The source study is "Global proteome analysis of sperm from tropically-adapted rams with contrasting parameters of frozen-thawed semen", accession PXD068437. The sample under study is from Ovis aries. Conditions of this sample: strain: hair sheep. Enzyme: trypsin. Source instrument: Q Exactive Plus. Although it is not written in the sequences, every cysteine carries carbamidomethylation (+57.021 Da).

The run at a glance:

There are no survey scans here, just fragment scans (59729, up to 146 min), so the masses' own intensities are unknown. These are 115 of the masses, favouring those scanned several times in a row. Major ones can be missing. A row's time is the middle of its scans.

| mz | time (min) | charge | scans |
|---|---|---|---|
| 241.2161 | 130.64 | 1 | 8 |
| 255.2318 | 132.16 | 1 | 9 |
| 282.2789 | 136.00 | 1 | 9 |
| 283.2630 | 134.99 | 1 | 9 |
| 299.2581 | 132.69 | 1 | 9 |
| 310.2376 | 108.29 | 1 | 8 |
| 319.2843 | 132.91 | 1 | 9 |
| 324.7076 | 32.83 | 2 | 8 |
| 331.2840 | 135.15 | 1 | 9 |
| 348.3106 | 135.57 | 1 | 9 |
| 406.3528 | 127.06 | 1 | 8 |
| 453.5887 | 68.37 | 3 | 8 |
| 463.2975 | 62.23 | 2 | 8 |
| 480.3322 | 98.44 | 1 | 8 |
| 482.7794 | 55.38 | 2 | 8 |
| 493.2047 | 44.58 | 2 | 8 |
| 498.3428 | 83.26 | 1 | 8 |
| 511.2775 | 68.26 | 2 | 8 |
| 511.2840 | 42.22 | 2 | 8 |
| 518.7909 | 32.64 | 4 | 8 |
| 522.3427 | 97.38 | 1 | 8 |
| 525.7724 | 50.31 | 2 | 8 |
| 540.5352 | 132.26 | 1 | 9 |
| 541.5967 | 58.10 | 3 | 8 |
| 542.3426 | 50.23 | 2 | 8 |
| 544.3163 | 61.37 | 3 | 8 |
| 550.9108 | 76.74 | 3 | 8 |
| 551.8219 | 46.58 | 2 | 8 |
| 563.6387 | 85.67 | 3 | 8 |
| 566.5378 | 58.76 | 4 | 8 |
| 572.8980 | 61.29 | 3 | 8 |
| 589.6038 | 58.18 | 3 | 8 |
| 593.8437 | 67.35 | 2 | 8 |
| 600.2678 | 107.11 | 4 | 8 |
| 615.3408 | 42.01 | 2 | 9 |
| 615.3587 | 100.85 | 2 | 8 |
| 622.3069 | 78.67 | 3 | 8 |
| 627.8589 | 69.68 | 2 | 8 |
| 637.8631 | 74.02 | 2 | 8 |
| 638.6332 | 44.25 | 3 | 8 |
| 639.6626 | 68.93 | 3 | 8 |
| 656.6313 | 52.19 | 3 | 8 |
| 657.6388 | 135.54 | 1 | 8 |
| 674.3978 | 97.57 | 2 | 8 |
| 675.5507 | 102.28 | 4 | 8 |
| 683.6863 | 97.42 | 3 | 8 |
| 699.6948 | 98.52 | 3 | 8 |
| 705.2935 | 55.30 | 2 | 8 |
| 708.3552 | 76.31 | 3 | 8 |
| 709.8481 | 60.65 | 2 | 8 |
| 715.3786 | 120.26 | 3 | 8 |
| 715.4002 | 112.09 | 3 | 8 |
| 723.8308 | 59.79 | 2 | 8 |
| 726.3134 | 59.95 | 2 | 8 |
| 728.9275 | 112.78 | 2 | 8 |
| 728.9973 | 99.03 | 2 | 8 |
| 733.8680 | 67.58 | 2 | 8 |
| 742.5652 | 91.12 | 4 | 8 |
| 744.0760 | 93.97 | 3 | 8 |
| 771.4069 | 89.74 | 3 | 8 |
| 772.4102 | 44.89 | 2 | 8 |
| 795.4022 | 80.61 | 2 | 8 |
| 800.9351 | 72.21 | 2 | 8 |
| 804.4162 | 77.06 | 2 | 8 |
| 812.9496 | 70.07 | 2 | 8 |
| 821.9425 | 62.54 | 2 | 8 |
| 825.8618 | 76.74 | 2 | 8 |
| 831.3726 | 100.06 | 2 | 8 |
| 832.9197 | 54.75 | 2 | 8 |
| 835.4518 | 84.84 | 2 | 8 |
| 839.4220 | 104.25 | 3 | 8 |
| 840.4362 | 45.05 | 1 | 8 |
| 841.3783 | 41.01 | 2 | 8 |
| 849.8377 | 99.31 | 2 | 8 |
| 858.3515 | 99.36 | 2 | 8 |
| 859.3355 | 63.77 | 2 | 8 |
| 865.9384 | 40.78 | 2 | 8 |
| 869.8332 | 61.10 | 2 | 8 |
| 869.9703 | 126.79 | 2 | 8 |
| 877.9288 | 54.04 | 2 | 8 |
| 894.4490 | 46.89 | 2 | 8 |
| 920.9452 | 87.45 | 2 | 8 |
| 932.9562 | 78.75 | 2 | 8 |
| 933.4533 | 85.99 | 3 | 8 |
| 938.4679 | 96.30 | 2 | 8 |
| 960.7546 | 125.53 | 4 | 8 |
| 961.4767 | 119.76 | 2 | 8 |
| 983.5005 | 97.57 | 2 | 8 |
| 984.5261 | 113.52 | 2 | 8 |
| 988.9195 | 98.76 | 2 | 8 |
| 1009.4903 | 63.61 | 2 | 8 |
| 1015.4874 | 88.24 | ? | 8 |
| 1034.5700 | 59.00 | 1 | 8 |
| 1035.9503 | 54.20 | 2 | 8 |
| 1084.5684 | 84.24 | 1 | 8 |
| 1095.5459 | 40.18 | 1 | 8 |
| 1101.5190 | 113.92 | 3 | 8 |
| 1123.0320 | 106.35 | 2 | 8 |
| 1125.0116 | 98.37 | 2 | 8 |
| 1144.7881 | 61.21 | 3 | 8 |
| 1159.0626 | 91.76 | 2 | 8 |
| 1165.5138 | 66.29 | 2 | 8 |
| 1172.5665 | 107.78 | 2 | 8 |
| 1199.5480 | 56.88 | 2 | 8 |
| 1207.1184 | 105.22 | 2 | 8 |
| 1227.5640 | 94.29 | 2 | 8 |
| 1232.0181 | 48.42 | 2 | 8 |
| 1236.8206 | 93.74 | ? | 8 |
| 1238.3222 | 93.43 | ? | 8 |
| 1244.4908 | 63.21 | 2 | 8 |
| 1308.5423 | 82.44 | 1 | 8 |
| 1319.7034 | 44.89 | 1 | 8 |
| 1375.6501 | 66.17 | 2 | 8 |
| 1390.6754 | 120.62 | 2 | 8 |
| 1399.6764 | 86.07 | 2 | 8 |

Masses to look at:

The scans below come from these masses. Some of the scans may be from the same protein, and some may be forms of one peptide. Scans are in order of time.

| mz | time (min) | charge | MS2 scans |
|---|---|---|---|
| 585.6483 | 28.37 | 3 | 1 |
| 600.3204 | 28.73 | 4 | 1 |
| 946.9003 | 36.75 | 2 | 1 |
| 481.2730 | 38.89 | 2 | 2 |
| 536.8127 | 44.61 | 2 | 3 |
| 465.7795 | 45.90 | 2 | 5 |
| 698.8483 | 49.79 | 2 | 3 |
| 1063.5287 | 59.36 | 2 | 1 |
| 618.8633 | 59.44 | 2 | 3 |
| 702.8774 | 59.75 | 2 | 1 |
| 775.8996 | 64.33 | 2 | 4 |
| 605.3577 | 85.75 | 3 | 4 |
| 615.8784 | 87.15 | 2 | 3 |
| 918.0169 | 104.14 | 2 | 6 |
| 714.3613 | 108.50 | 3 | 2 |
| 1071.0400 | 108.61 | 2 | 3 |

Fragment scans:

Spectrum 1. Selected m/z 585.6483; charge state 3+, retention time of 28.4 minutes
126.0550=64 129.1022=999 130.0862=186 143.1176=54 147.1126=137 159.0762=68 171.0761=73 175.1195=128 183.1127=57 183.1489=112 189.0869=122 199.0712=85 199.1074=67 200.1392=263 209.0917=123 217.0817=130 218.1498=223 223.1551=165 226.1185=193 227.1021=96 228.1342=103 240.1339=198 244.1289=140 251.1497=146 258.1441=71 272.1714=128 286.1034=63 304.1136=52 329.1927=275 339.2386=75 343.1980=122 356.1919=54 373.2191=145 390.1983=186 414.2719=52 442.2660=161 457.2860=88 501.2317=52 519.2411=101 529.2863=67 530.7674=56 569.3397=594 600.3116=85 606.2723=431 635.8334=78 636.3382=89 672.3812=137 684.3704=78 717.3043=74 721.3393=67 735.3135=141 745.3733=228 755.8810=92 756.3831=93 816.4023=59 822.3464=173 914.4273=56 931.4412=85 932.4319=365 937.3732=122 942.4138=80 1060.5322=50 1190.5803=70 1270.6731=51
Annotated peaks:
ion	m/z
y1 +K	147.11
y6	721.34
y8 +PN	932.43
y9 +K	1060.53
y9 2+	530.77
y11 +PI	1270.67
y11 2+	635.83
b2 +NL	228.13
y1-H2O	129.10
y1-NH3	130.09
y2-H2O	258.14
y8-H2O	914.43
y13-NH3 2+	755.88
a2	200.14
y11 2+ iso1	636.34
y13-NH3 2+ iso1	756.38
Leading candidate: NLEKPIKPNSQETEK, probability 90%
Probably co-isolated: KDVVSTDADSESEGDAK/3 at m/z 584.93, with y2 218.15, b2 244.13, b3 343.20, y4 390.20, b4 442.27, y5 519.24, y6 606.27, y7 735.31, b7 745.37, y8 822.35, b9 931.44, y9 937.37

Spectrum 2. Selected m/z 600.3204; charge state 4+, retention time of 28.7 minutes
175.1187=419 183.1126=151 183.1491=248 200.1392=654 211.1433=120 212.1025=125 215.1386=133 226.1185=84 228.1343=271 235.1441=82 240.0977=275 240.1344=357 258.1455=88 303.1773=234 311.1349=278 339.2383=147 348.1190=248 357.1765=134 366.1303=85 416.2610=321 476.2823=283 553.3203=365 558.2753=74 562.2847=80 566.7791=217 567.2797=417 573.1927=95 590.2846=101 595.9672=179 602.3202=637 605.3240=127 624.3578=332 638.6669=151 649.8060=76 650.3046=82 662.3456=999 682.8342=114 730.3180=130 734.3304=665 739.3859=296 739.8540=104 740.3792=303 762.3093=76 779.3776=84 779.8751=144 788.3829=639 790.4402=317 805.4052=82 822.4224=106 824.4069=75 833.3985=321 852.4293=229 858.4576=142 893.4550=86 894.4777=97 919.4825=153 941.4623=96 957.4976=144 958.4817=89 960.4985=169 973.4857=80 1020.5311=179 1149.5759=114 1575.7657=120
Against scan 1, the neutral mass is about 643.33 Da heavier. The peaks in common include that scan's b2. Moved by the same mass, divided by the ion's charge: scan 1's y1 to 790.44 (y7 here), y8 to 1575.77 (y14 here), y9 2+ to 852.43 (y15 2+ here), y11 2+ to 957.50 (y17 2+ here).
Annotated peaks:
ion	m/z
y1 +R	175.12
y4 +TSI	476.28
y5 +E	605.32
y6 +G	662.35
y7 +K	790.44
y8 +E	919.48
y9 +T	1020.53
y10 +E	1149.58
y12 2+ +SQ	682.83
y13 2+ +N	739.85
y14 +P	1575.77
y14 2+	788.38
y15 2+ +K	852.43
y17 2+ +PI	957.50
y17 3+	638.67
b2 +NL	228.13
b3 +E	357.18
y10-NH3 2+	566.78
y14-H2O 2+	779.38
y14-NH3 2+	779.88
a2	200.14
internal PI-CO	183.15
internal PI	211.14
internal PN	212.10
internal EK-H2O	240.13
internal EK	258.15
internal KPI	339.24
Leading candidate: NLEKPIKPNSQETEKGETSIR, probability 99%

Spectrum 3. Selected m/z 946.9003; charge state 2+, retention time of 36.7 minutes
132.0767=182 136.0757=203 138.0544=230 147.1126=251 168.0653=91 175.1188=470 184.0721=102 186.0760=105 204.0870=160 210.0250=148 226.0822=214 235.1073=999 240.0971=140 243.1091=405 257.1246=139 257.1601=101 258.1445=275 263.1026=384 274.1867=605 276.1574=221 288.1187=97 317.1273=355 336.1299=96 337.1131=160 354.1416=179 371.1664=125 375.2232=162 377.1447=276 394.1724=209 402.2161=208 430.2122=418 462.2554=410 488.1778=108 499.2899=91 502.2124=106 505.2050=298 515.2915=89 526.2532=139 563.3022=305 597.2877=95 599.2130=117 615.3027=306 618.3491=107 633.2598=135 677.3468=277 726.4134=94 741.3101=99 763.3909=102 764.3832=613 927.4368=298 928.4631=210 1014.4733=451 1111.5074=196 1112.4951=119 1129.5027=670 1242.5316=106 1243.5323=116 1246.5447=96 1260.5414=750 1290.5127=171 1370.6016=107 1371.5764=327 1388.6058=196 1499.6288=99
Annotated peaks:
ion	m/z
y1 +K	147.11
y2 +E	276.16
y3 +V	375.22
y4 +S	462.26
y5 +T	563.30
y6 +N	677.35
y7 +S	764.38
y8 +Y	927.44
y9 +S	1014.47
y10 +D	1129.50
y11 +M	1260.54
y12 +Q	1388.61
b2 +DF	263.10
b3 +N	377.14
b4 +Q	505.21
b5 +Q	633.26
y2-H2O	258.14
y11-H2O	1242.53
y12-H2O	1370.60
y12-NH3	1371.58
y13-NH3	1499.63
b4-NH3	488.18
a2	235.11
internal NQ	243.11
internal QQ	257.12
internal NQQ	371.17
imm(Y)	136.08
y11-H2O iso1	1243.53
Leading candidate: DFNQQMDSYSNTSVEK, probability 99%

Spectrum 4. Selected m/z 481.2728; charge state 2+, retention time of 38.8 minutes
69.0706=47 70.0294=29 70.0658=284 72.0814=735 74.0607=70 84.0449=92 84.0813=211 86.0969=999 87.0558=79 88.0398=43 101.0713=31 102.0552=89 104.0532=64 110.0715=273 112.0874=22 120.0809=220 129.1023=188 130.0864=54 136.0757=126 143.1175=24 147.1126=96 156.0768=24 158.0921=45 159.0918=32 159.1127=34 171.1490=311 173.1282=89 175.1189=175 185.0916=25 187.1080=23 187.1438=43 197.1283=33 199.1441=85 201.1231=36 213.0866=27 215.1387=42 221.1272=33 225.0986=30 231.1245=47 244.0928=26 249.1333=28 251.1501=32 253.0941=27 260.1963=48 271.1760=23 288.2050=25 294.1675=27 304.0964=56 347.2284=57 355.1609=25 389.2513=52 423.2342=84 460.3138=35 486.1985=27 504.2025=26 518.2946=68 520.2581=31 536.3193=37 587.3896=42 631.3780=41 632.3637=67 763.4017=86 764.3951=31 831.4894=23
Annotated peaks:
ion	m/z
y1 +K	147.11
y2 +I	260.20
y3 +S	347.23
y4 +L	460.31
y6 +GD	632.36
y7 +M	763.40
b2 +VV	199.14
y1-H2O	129.10
y1-NH3	130.09
a2	171.15
internal LS-CO	173.13
internal LS	201.12
internal MGD	304.10
imm(V)	72.08
imm(K-NH3)	84.08
imm(L/I)	86.10
imm(D)	88.04
imm(M)	104.05
Leading candidate: VVMGDLSIK, probability 99%

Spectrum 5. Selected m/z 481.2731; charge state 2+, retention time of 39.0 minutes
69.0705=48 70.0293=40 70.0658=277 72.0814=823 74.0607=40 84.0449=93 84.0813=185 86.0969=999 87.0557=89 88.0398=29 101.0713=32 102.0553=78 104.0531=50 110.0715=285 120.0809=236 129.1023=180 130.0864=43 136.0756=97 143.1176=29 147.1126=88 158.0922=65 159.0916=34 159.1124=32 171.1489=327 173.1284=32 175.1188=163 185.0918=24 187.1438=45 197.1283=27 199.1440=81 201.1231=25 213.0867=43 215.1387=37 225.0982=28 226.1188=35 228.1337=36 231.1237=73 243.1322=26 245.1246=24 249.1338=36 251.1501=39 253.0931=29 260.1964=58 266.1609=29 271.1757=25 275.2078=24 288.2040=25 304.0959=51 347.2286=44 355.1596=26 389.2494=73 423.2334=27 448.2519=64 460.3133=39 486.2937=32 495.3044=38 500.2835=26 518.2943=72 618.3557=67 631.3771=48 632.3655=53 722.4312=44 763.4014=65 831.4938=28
The same precursor as scan 4 and at about the same time. The peaks in common include scan 4's b2, y1, y2, y3, y4, y6 and y7.
Annotated peaks:
ion	m/z
y1 +K	147.11
y2 +I	260.20
y3 +S	347.23
y4 +L	460.31
y6 +GD	632.37
y7 +M	763.40
b2 +VV	199.14
y1-H2O	129.10
y1-NH3	130.09
a2	171.15
internal LS-CO	173.13
internal LS	201.12
internal MGD	304.10
imm(V)	72.08
imm(K-NH3)	84.08
imm(L/I)	86.10
imm(D)	88.04
imm(M)	104.05
Leading candidate: VVMGDLSIK, probability 99%

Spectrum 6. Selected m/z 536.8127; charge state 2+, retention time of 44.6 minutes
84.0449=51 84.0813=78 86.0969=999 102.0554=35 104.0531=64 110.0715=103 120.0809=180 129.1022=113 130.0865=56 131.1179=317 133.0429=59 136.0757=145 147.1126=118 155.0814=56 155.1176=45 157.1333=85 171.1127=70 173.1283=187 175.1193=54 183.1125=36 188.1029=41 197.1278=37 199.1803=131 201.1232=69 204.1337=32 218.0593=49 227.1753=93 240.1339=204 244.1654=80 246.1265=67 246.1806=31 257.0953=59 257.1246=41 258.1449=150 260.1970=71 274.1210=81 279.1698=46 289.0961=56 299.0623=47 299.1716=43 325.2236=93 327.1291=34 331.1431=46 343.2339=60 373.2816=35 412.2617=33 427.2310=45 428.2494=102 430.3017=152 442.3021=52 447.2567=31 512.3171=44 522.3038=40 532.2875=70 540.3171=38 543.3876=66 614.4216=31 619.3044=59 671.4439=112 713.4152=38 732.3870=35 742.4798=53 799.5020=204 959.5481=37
Annotated peaks:
ion	m/z
y1 +K	147.11
y2 +L	260.20
y3 +L	373.28
y4 +G	430.30
y5 +I	543.39
y6 +A	614.42
y7 +G	671.44
y8 +A	742.48
y9 +G	799.50
b2 +LC	274.12
b3 +G	331.14
y1-H2O	129.10
y1-NH3	130.09
a2	246.13
internal GAGA	257.12
internal CGA	289.10
internal GAIG	299.17
imm(K-NH3)	84.08
imm(L/I)	86.10
imm(C(cam))	133.04
Leading candidate: LCGAGAIGLLK, probability 99%

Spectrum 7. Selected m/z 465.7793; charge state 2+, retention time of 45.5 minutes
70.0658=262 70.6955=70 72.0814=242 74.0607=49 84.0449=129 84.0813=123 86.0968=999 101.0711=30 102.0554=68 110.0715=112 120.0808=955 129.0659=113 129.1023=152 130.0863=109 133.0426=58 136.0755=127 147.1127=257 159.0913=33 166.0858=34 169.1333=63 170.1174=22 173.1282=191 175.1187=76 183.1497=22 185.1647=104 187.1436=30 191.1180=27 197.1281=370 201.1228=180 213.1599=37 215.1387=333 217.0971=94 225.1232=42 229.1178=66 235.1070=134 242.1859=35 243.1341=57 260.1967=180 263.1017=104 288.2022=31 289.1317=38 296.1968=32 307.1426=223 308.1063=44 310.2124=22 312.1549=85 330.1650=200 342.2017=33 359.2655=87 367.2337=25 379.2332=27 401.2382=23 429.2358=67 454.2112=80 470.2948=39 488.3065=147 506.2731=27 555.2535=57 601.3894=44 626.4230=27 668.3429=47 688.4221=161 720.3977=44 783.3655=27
Annotated peaks:
ion	m/z
y1 +K	147.11
y2 +L	260.20
y3 +V	359.27
y4 +E	488.31
y5 +L	601.39
y6 +S	688.42
b2 +EI	243.13
b3 +S	330.17
y1-H2O	129.10
y1-NH3	130.09
y2-H2O	242.19
y4-H2O	470.29
b2-H2O	225.12
b3-H2O	312.15
a1	102.06
a2	215.14
internal LEV	342.20
internal SLEV	429.24
imm(V)	72.08
imm(E-H2O)	84.04
imm(K-NH3)	84.08
imm(L/I)	86.10
Leading candidate: EISLEVLK, probability 99%

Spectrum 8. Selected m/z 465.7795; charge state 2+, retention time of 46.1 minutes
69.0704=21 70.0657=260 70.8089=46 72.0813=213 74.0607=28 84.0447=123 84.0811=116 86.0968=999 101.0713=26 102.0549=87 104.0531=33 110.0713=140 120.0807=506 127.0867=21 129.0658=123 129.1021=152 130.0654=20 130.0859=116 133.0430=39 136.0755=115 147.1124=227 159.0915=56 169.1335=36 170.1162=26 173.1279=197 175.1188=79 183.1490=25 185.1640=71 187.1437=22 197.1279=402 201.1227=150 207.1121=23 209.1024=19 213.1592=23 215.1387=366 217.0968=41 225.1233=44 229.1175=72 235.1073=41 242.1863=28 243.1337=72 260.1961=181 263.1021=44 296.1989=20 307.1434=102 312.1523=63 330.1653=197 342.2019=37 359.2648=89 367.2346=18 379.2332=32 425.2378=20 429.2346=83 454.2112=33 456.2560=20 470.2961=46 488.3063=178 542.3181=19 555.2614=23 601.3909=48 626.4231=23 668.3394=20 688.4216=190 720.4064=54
Same precursor as scan 7. The peaks in common include that scan's b2, b3, y1, y2, y3, y4, y5 and y6.
Annotated peaks:
ion	m/z
y1 +K	147.11
y2 +L	260.20
y3 +V	359.26
y4 +E	488.31
y5 +L	601.39
y6 +S	688.42
b2 +EI	243.13
b3 +S	330.17
y1-H2O	129.10
y1-NH3	130.09
y2-H2O	242.19
y4-H2O	470.30
b2-H2O	225.12
b3-H2O	312.15
b4-H2O	425.24
a1	102.05
a2	215.14
internal IS-CO	173.13
internal VL-CO	185.16
internal IS	201.12
internal VL	213.16
internal EV	229.12
internal LEV	342.20
internal SLEV	429.23
imm(V)	72.08
imm(E-H2O)	84.04
imm(K-NH3)	84.08
imm(L/I)	86.10
Leading candidate: EISLEVLK, probability 99%

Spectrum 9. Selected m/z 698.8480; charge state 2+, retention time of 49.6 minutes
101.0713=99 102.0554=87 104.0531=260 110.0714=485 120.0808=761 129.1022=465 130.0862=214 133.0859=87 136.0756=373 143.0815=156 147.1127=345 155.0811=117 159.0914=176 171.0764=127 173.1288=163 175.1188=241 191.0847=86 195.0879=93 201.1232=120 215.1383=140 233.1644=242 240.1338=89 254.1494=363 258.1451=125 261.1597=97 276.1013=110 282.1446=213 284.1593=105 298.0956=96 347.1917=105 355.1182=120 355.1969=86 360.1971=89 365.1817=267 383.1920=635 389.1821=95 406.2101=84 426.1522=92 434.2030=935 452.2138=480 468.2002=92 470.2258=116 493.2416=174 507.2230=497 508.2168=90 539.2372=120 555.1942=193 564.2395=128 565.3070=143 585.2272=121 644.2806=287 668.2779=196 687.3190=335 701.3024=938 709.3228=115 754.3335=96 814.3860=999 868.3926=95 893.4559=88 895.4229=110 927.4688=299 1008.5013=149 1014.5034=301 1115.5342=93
Annotated peaks:
ion	m/z
y1 +K	147.11
y3 +AE	347.19
y4 +C	507.22
y5 +H	644.28
y6 +G	701.30
y7 +L	814.39
y8 +I	927.47
y9 +S	1014.50
b3 +(-17.03)-QGI	282.14
b4 +T	383.19
b5 +S	470.23
y1-H2O	129.10
y1-NH3	130.09
y2-H2O	258.15
b4-H2O	365.18
b5-H2O	452.21
a3	254.15
a4	355.20
internal SI-CO	173.13
internal GH	195.09
internal SI	201.12
internal IT	215.14
internal HC	298.10
internal GHC	355.12
internal GHCA	426.15
internal LGHC	468.20
imm(Q)	101.07
imm(E)	102.06
imm(H)	110.07
Leading candidate: (-17.03)-QGITSILGHCAEK, probability 99%

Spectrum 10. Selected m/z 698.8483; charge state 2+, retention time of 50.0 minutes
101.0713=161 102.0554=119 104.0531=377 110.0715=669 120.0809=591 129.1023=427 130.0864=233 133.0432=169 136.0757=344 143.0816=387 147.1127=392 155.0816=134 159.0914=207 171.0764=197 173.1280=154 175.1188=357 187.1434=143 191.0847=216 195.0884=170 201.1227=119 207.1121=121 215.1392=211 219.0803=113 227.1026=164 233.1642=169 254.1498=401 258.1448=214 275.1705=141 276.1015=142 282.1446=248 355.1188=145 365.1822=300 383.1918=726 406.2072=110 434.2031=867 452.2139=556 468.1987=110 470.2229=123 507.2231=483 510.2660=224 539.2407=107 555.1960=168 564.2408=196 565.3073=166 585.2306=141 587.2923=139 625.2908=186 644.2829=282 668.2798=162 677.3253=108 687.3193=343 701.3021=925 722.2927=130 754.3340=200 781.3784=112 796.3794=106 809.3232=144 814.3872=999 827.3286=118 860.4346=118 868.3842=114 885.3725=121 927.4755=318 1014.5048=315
The same precursor as scan 9 and at about the same time. The peaks in common include that scan's b5, y1, y4, y5, y6, y7, y8 and y9.
Annotated peaks:
ion	m/z
y1 +K	147.11
y4 +CAE	507.22
y5 +H	644.28
y6 +G	701.30
y7 +L	814.39
y8 +I	927.48
y9 +S	1014.50
b3 +(-17.03)-QGI	282.14
b4 +T	383.19
b5 +S	470.22
y1-H2O	129.10
y1-NH3	130.09
y2-H2O	258.14
y7-H2O	796.38
b4-H2O	365.18
b5-H2O	452.21
a3	254.15
internal SI-CO	173.13
internal IT-CO	187.14
internal GH	195.09
internal SI	201.12
internal IT	215.14
internal GHC	355.12
internal LGHC	468.20
imm(Q)	101.07
imm(E)	102.06
imm(H)	110.07
imm(C(cam))	133.04
Leading candidate: (-17.03)-QGITSILGHCAEK, probability 99%

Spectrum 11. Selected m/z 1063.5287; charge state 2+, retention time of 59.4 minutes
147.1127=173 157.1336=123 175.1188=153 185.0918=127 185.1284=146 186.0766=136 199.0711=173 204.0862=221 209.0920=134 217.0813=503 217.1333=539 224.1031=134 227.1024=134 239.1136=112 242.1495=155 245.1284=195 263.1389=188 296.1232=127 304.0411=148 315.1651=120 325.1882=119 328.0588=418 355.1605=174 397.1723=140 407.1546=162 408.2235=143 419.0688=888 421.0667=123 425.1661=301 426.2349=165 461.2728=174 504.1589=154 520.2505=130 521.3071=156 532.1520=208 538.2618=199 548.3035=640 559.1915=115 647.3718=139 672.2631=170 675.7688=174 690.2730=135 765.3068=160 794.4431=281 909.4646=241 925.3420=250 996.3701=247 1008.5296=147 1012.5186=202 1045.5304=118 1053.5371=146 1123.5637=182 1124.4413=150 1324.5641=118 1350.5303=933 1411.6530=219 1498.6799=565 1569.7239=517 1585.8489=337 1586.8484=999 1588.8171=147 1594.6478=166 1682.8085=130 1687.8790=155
Annotated peaks:
ion	m/z
y1 +K	147.11
y4 +SQV	461.27
y5 +S	548.30
y6 +V	647.37
y7 +F	794.44
y8 +D	909.46
y9 +V	1008.53
y10 +D	1123.56
y12 +CQ	1411.65
y13 +S	1498.68
y14 +A	1569.72
y15 +L	1682.81
b2 +AL	185.13
b3 +G	242.15
b4-H2O	325.19
b5-H2O	426.23
a2	157.13
internal SQV	315.17
Leading candidate: ALGTTLASCQDVDFVSSQVK, probability 99%

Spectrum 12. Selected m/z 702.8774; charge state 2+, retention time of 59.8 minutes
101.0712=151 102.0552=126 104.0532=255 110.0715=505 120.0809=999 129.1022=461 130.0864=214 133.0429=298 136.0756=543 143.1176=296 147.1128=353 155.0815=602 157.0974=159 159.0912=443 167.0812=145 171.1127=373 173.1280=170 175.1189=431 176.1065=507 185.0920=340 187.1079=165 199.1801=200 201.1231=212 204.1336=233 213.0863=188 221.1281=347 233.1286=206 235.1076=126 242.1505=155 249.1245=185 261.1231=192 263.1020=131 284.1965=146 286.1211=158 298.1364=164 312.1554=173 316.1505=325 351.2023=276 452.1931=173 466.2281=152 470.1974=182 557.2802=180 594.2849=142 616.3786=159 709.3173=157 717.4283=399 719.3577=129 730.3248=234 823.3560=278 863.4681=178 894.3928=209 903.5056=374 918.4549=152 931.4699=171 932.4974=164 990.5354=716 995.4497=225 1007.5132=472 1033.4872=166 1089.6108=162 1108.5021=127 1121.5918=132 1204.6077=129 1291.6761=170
Annotated peaks:
ion	m/z
y1 +R	175.12
y5	616.38
y6 +T	717.43
y7 +W	903.51
y8 +S	990.54
y9 +V	1089.61
y11 +SD	1291.68
b2 +IS	201.12
b3 +D	316.15
b3-H2O	298.14
a2	173.13
imm(Q)	101.07
imm(W)	159.09
Leading candidate: ISDVSWTIQLSR, probability 99%

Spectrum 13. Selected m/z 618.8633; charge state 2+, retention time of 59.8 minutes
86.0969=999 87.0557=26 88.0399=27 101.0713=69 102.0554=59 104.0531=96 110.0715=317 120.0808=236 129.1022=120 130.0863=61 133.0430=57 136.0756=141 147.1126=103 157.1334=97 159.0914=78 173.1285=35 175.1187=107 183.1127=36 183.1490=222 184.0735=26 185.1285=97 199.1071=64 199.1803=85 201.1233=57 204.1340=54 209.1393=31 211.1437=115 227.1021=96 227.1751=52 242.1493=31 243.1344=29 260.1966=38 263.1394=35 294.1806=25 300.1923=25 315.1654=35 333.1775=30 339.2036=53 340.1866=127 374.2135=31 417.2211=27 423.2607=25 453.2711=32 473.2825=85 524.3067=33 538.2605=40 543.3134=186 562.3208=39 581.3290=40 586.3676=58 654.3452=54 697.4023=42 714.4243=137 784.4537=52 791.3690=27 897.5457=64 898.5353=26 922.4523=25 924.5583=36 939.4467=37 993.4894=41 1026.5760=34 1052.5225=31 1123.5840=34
Annotated peaks:
ion	m/z
y1 +K	147.11
y2 +G	204.13
y3 +E	333.18
y5 +PL	543.31
y7 +LQ	784.45
y8 +L	897.55
y9 +E	1026.58
y10 2+ +P	562.32
b2 +IP	211.14
b3 +E	340.19
b4 +L	453.27
y1-H2O	129.10
y1-NH3	130.09
y3-H2O	315.17
y6-NH3	654.35
a2	183.15
internal PE-CO	199.11
internal LL-CO	199.18
internal PE	227.10
internal LL	227.18
internal LQ	242.15
internal EL	243.13
internal LQP	339.20
internal PELLQ	581.33
imm(L/I)	86.10
imm(Q)	101.07
imm(E)	102.06
Leading candidate: IPELLQPLEGK, probability 99%

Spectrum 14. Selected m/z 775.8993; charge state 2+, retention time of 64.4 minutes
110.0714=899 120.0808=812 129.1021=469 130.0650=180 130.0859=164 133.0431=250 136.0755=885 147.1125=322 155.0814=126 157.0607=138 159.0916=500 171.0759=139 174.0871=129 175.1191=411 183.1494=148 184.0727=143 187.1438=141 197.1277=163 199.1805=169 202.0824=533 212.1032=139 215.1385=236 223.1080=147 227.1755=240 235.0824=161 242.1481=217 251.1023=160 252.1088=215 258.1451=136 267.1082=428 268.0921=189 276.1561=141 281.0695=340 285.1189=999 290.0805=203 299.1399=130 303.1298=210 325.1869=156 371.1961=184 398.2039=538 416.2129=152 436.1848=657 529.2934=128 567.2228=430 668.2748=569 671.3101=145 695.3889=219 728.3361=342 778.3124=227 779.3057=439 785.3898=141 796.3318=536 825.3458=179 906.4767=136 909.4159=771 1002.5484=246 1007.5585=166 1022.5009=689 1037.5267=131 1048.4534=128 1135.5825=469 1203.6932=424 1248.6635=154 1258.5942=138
Annotated peaks:
ion	m/z
y1 +K	147.11
y2 +E	276.16
y3 +C	436.18
y4 +M	567.22
y5 +T	668.27
y6 +Q	796.33
y7 +I	909.42
y8 +L	1022.50
y9 +L	1135.58
y10 +L	1248.66
b2 +NS	202.08
b3 +T	303.13
b4 +L	416.21
b5 +L	529.29
y1-H2O	129.10
y1-NH3	130.09
y2-H2O	258.15
y6-NH3	779.31
b2-H2O	184.07
b3-H2O	285.12
b4-H2O	398.20
a2	174.09
internal TL-CO	187.14
internal TL-H2O	197.13
internal LL-CO	199.18
internal TL	215.14
internal LL	227.18
internal IQ	242.15
internal CE	290.08
imm(C(cam))	133.04
Leading candidate: NSTLLLIQTMCEK, probability 99%

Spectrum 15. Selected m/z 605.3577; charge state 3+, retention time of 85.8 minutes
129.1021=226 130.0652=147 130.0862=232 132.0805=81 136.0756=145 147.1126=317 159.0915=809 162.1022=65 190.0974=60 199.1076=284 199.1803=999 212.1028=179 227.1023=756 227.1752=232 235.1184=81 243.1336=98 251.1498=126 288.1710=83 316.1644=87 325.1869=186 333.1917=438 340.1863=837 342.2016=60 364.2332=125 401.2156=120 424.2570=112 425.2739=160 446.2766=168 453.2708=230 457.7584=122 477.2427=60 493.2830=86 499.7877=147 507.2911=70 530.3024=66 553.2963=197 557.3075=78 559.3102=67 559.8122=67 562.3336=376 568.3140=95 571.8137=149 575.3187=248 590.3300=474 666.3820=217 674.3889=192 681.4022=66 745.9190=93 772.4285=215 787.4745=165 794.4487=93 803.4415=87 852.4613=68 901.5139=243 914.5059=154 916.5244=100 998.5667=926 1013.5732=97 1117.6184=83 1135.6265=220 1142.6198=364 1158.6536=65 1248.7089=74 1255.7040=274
Annotated peaks:
ion	m/z
y1 +K	147.11
y2 +W	333.19
y3 +L	446.28
y4 +E	575.32
y5 +V	674.39
y6 +L	787.47
y7 +N	901.51
y8 +P	998.57
y8 2+	499.79
y9 +H	1135.63
y9 2+	568.31
y10 +I	1248.71
y11 2+ +I	681.40
y12 2+ +E	745.92
y13 2+ +P	794.45
b2 +IL	227.18
b4 +PE	453.27
y1-H2O	129.10
y1-NH3	130.09
y2-NH3	316.16
y4-H2O	557.31
y9-H2O	1117.62
y9-H2O 2+	559.31
b10-NH3 2+	562.33
a2	199.18
a4	425.27
internal PE-CO	199.11
internal PN	212.10
internal PE	227.10
internal HP	235.12
internal EI	243.13
internal IH	251.15
internal PNL	325.19
internal LPE	340.19
internal LVE	342.20
internal IIH	364.23
internal PNLV	424.26
internal PNLVE	553.30
internal PEIIH	590.33
internal PNLVEL	666.38
imm(W)	159.09
y9-H2O 2+ iso1	559.81
Leading candidate: ILPEIIHPNLVELWK, probability 99%

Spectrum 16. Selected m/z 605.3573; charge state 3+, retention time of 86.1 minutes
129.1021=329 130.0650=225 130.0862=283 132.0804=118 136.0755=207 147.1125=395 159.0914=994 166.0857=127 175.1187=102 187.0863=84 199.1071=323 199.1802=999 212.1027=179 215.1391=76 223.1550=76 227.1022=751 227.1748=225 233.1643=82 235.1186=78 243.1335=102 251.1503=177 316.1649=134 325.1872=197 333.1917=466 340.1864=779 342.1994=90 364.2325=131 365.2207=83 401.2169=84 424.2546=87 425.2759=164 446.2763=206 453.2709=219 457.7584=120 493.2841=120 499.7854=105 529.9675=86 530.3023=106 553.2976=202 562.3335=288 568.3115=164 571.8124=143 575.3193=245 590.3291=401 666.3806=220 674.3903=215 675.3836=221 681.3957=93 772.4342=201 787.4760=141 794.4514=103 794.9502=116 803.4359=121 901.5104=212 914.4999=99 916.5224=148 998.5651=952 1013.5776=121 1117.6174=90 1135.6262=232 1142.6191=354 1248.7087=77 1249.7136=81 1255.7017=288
Same precursor as scan 15 and at about the same time. Recurring here: that scan's y7, y8, y8 2+, y9, y9 2+, y10, y11 2+ and y13 2+.
Annotated peaks:
ion	m/z
y1 +K	147.11
y2 +W	333.19
y3 +L	446.28
y4 +E	575.32
y5 +V	674.39
y6 +L	787.48
y7 +N	901.51
y8 +P	998.57
y8 2+	499.79
y9 +H	1135.63
y9 2+	568.31
y10 +I	1248.71
y11 2+ +I	681.40
y13 2+ +PE	794.45
y13 3+	529.97
b2 +IL	227.17
b4 +PE	453.27
y1-H2O	129.10
y1-NH3	130.09
y2-NH3	316.16
y9-H2O	1117.62
b10-NH3 2+	562.33
a2	199.18
a4	425.28
internal PE-CO	199.11
internal PN	212.10
internal EI-CO	215.14
internal IH-CO	223.16
internal PE	227.10
internal HP	235.12
internal EI	243.13
internal IH	251.15
internal PNL	325.19
internal LPE	340.19
internal LVE	342.20
internal IIH	364.23
internal PNLV	424.25
internal PNLVE	553.30
internal PEIIH	590.33
internal PNLVEL	666.38
imm(W)	159.09
y13 3+ iso1	530.30
y13 2+ iso1	794.95
y10 iso1	1249.71
Leading candidate: ILPEIIHPNLVELWK, probability 99%

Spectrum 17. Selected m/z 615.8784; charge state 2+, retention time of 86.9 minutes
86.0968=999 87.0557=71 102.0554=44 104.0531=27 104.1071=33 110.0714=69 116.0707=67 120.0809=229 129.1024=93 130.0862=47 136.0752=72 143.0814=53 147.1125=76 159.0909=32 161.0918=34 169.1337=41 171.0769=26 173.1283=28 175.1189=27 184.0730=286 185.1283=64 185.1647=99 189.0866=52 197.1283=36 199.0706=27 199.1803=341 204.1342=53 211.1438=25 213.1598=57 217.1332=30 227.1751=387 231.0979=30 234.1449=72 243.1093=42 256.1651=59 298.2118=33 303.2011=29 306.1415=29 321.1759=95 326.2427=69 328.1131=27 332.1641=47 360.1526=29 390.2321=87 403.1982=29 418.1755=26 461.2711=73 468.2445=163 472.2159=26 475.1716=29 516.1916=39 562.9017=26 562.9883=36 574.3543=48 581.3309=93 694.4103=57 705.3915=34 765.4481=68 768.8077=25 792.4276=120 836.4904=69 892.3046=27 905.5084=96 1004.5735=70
Annotated peaks:
ion	m/z
y1 +K	147.11
y2 +G	204.13
y3 +V	303.20
y4 +S	390.23
y5 +A	461.27
y6 +L	574.35
y7 +M	705.39
y8 +S	792.43
y9 +I	905.51
y10 +V	1004.57
b2 +LL	227.18
b3 +V	326.24
y1-H2O	129.10
y1-NH3	130.09
a2	199.18
internal LA	185.13
internal LV-CO	185.16
internal LV	213.16
internal ISM	332.16
internal SMLA	403.20
imm(L/I)	86.10
imm(M)	104.05
Leading candidate: LLVISMLASVGK, probability 99%
Probably co-isolated: STDTEEDNIAALLFSSK/3 at m/z 614.30, with b2 189.09, y2 234.14, y3 321.18, y4 468.24, y5 581.33, y6 694.41, y7 765.45, y8 836.49

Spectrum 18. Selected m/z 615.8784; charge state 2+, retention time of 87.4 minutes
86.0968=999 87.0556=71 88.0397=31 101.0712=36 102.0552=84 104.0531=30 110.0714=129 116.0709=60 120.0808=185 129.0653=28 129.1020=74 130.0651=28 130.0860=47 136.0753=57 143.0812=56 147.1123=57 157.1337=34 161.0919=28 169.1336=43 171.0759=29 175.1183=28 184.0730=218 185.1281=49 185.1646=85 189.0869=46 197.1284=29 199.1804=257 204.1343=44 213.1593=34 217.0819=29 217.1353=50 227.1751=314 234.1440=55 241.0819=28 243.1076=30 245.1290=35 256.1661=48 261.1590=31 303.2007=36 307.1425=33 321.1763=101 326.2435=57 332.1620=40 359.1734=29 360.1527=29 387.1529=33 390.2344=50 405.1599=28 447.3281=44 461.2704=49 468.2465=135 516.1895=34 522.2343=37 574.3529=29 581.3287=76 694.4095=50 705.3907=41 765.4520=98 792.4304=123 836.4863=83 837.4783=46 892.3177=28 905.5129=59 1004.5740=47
The same precursor as scan 17 and at about the same time. The peaks in common include that scan's y3, y4, y5, y6, y7, y8, y9 and y10.
Annotated peaks:
ion	m/z
y1 +K	147.11
y2 +G	204.13
y3 +V	303.20
y4 +S	390.23
y5 +A	461.27
y6 +L	574.35
y7 +M	705.39
y8 +S	792.43
y9 +I	905.51
y10 +V	1004.57
b2 +LL	227.18
b3 +V	326.24
y1-H2O	129.10
y1-NH3	130.09
a2	199.18
internal LA-CO	157.13
internal LA	185.13
internal LV-CO	185.16
internal LV	213.16
internal ML-CO	217.14
internal ML	245.13
internal ISM	332.16
imm(L/I)	86.10
imm(M)	104.05
Leading candidate: LLVISMLASVGK, probability 99%
Probably co-isolated: STDTEEDNIAALLFSSK/3 at m/z 614.30, with b2 189.09, y2 234.14, y3 321.18, b4 405.16, y4 468.25, y5 581.33, y6 694.41, y7 765.45, y8 836.49, b8 892.32

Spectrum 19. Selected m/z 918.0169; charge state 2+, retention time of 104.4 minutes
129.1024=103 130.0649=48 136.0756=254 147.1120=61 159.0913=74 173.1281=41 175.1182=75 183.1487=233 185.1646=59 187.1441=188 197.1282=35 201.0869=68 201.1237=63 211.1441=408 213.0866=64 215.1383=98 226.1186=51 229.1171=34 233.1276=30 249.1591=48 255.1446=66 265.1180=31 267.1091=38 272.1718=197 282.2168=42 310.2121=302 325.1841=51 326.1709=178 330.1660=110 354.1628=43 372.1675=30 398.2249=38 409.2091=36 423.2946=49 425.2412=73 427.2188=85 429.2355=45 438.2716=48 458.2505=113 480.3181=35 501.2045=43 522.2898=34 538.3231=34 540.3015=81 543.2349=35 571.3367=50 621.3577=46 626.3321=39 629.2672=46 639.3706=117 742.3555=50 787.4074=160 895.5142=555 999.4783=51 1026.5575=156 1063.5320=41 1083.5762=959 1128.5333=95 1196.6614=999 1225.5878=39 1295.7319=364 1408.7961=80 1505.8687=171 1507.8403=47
Annotated peaks:
ion	m/z
y1 +R	175.12
y2 +P	272.17
y3 +W	458.25
y4 +L	571.34
y7 +PQV	895.51
y8 +M	1026.56
y9 +G	1083.58
y10 +I	1196.66
y11 +V	1295.73
y13 +PL	1505.87
b2 +TL	215.14
b3 +D	330.17
b4 +P	427.22
b5 +L	540.30
b6 +V	639.37
y2-NH3	255.14
b2-H2O	197.13
b4-H2O	409.21
b5-H2O	522.29
b6-H2O	621.36
a2	187.14
internal PL-CO	183.15
internal LD-CO	201.12
internal PL	211.14
internal DP	213.09
internal PQ	226.12
internal LD	229.12
internal PLV	310.21
internal PQV	325.18
internal LDP	326.17
internal PLVI	423.29
internal DPLV	425.24
internal PQVL	438.27
internal PLVIG	480.32
imm(W)	159.09
Leading candidate: TLDPLVIGMPQVLWPR, probability 99%

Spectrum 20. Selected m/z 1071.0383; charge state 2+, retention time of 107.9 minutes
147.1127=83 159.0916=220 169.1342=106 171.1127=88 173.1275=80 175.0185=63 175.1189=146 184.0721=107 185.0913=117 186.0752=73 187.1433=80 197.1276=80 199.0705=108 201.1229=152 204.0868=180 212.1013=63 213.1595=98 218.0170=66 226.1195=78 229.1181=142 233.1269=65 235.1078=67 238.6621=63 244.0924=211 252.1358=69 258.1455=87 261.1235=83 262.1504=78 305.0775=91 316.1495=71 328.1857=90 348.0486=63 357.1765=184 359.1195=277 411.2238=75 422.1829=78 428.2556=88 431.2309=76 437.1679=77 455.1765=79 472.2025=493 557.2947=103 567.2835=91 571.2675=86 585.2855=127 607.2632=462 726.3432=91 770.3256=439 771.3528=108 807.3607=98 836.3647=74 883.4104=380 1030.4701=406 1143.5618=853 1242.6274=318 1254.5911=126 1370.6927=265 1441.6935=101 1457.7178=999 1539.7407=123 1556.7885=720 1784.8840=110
Annotated peaks:
ion	m/z
y1 +R	175.12
y2 +S	262.15
y3 +C	422.18
y5 +GQ	607.26
y6 +Y	770.33
y7 +L	883.41
y8 +F	1030.47
y9 +L	1143.56
y10 +V	1242.63
y11 +Q	1370.69
y12 +S	1457.72
y13 +V	1556.79
y15 +DI	1784.88
b2 +LD	229.12
b3 +Q	357.18
b4 +D	472.20
b5 +I	585.29
b4-NH3	455.18
b5-H2O	567.28
a2	201.12
a5	557.29
internal IV	213.16
internal DQ	244.09
internal DIV	328.19
internal DQD	359.12
Leading candidate: LDQDIVSQVLFLYGQCSR, probability 99%

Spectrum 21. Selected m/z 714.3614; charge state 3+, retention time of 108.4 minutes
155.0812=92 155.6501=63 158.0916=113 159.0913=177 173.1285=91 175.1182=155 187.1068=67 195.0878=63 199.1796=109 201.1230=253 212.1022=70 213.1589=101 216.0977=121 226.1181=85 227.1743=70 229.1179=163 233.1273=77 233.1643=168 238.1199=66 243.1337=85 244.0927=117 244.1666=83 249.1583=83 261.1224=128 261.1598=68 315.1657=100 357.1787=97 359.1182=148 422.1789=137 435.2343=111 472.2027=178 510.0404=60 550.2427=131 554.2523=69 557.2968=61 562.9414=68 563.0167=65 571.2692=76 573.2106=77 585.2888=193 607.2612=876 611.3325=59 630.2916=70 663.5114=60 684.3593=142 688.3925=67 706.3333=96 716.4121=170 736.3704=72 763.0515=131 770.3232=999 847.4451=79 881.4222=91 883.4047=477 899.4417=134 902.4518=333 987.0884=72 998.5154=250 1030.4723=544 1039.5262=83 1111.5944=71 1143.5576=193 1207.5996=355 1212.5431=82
The same neutral mass as scan 20, at another charge and at about the same time. The peaks in common include that scan's b5, y1, y3, y5, y6, y7, y8 and y9.
Annotated peaks:
ion	m/z
y1 +R	175.12
y3 +CS	422.18
y4 +Q	550.24
y5 +G	607.26
y6 +Y	770.32
y7 +L	883.40
y8 +F	1030.47
y9 +L	1143.56
b2 +LD	229.12
b3 +Q	357.18
b4 +D	472.20
b5 +I	585.29
b6 +V	684.36
b8 +SQ	899.44
b9 +V	998.52
b10 +L	1111.59
y1-NH3	158.09
b8-H2O	881.42
a2	201.12
internal VS	187.11
internal IV	213.16
internal SQ	216.10
internal LF-CO	233.16
internal DQ	244.09
internal LF	261.16
internal VSQ	315.17
internal DQD	359.12
Leading candidate: LDQDIVSQVLFLYGQCSR, probability 99%

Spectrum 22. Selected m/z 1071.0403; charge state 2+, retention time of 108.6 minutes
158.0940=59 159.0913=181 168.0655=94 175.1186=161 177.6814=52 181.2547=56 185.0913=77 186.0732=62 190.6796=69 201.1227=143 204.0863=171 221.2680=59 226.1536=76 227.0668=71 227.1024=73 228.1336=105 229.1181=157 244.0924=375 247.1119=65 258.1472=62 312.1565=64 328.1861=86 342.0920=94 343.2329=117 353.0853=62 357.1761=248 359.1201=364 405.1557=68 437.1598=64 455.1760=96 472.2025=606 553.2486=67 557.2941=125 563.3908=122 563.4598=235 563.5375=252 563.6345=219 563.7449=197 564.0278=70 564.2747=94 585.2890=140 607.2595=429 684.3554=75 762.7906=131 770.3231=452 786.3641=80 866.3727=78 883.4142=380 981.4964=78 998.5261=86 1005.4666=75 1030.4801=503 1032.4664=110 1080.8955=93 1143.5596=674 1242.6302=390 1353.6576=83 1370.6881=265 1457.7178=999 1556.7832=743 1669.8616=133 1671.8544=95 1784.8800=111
Same neutral mass as scan 21, in a different charge state and at about the same time. Shared peaks include that scan's b5, b6, y1, y5, y6, y7, y8 and y9.
Annotated peaks:
ion	m/z
y1 +R	175.12
y5	607.26
y6 +Y	770.32
y7 +L	883.41
y8 +F	1030.48
y9 +L	1143.56
y10 +V	1242.63
y11 +Q	1370.69
y12 +S	1457.72
y13 +V	1556.78
y14 +I	1669.86
y15 +D	1784.88
b2 +LD	229.12
b3 +Q	357.18
b4 +D	472.20
b5 +I	585.29
b6 +V	684.36
y1-NH3	158.09
y3-NH3	405.16
y7-NH3	866.37
y11-NH3	1353.66
b4-NH3	455.18
b9-NH3	981.50
a2	201.12
a5	557.29
internal QV	228.13
internal DQ	244.09
internal DIV	328.19
internal DQD	359.12
Leading candidate: LDQDIVSQVLFLYGQCSR, probability 99%

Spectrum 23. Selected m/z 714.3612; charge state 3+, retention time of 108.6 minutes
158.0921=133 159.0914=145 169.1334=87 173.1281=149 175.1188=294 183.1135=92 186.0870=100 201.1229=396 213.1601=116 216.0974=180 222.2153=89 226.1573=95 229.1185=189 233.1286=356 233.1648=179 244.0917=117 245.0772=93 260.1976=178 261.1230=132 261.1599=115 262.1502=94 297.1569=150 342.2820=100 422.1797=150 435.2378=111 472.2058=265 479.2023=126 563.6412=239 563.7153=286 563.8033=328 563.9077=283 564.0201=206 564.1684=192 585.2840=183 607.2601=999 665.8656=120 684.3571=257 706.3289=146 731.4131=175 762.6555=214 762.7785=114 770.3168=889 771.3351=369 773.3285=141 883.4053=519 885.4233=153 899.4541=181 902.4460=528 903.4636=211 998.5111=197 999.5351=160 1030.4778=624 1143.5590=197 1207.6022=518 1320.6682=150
Same neutral mass as scan 20, in a different charge state. Recurring here: that scan's y1, y2, y3, y5, y6, y7, y8 and y9.
Annotated peaks:
ion	m/z
y1 +R	175.12
y2 +S	262.15
y3 +C	422.18
y5 +GQ	607.26
y6 +Y	770.32
y7 +L	883.41
y8 +F	1030.48
y9 +L	1143.56
b2 +LD	229.12
b4 +QD	472.21
b5 +I	585.28
b6 +V	684.36
b8 +SQ	899.45
b9 +V	998.51
y1-NH3	158.09
a2	201.12
internal GQ	186.09
internal IV	213.16
internal SQ	216.10
internal LF-CO	233.16
internal DQ	244.09
internal LF	261.16
Leading candidate: LDQDIVSQVLFLYGQCSR, probability 99%

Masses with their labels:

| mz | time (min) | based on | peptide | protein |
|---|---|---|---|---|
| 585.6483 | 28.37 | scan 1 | NLEKPIKPNSQETEK | MROH2B |
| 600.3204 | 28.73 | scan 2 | NLEKPIKPNSQETEKGETSIR | MROH2B |
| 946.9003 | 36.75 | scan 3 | DFNQQMDSYSNTSVEK | MROH2B |
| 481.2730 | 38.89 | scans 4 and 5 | VVMGDLSIK | MROH2B |
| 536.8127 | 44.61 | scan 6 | LCGAGAIGLLK | MROH2B |
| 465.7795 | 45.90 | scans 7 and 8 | EISLEVLK | MROH2B |
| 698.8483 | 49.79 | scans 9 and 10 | (-17.03)-QGITSILGHCAEK | MROH2B |
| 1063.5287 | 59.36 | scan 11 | ALGTTLASCQDVDFVSSQVK | MROH2B |
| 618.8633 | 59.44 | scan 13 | IPELLQPLEGK | MROH2B |
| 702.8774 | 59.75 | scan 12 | ISDVSWTIQLSR | MROH2B |
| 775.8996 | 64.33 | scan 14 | NSTLLLIQTMCEK | MROH2B |
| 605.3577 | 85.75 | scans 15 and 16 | ILPEIIHPNLVELWK | MROH2B |
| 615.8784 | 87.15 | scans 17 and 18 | LLVISMLASVGK | MROH2B |
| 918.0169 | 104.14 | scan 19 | TLDPLVIGMPQVLWPR | MROH2B |
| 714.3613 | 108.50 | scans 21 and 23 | LDQDIVSQVLFLYGQCSR | MROH2B |
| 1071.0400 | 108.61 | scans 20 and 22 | LDQDIVSQVLFLYGQCSR | MROH2B |

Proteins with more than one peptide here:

- Scans 1, 2, 3, 4, 5, 6, 7, 8, 9, 10, 11, 12, 13, 14, 15, 16, 17, 18, 19, 20, 21, 22 and 23: 15 peptides of Maestro heat like repeat family member 2B (MROH2B, A0AC11B5U8). These scans cover residues 361-369, 372-384, 409-453, 513-550, 553-563, 585-612, 618-637, 651-663 and 721-738 of its 1586 residues.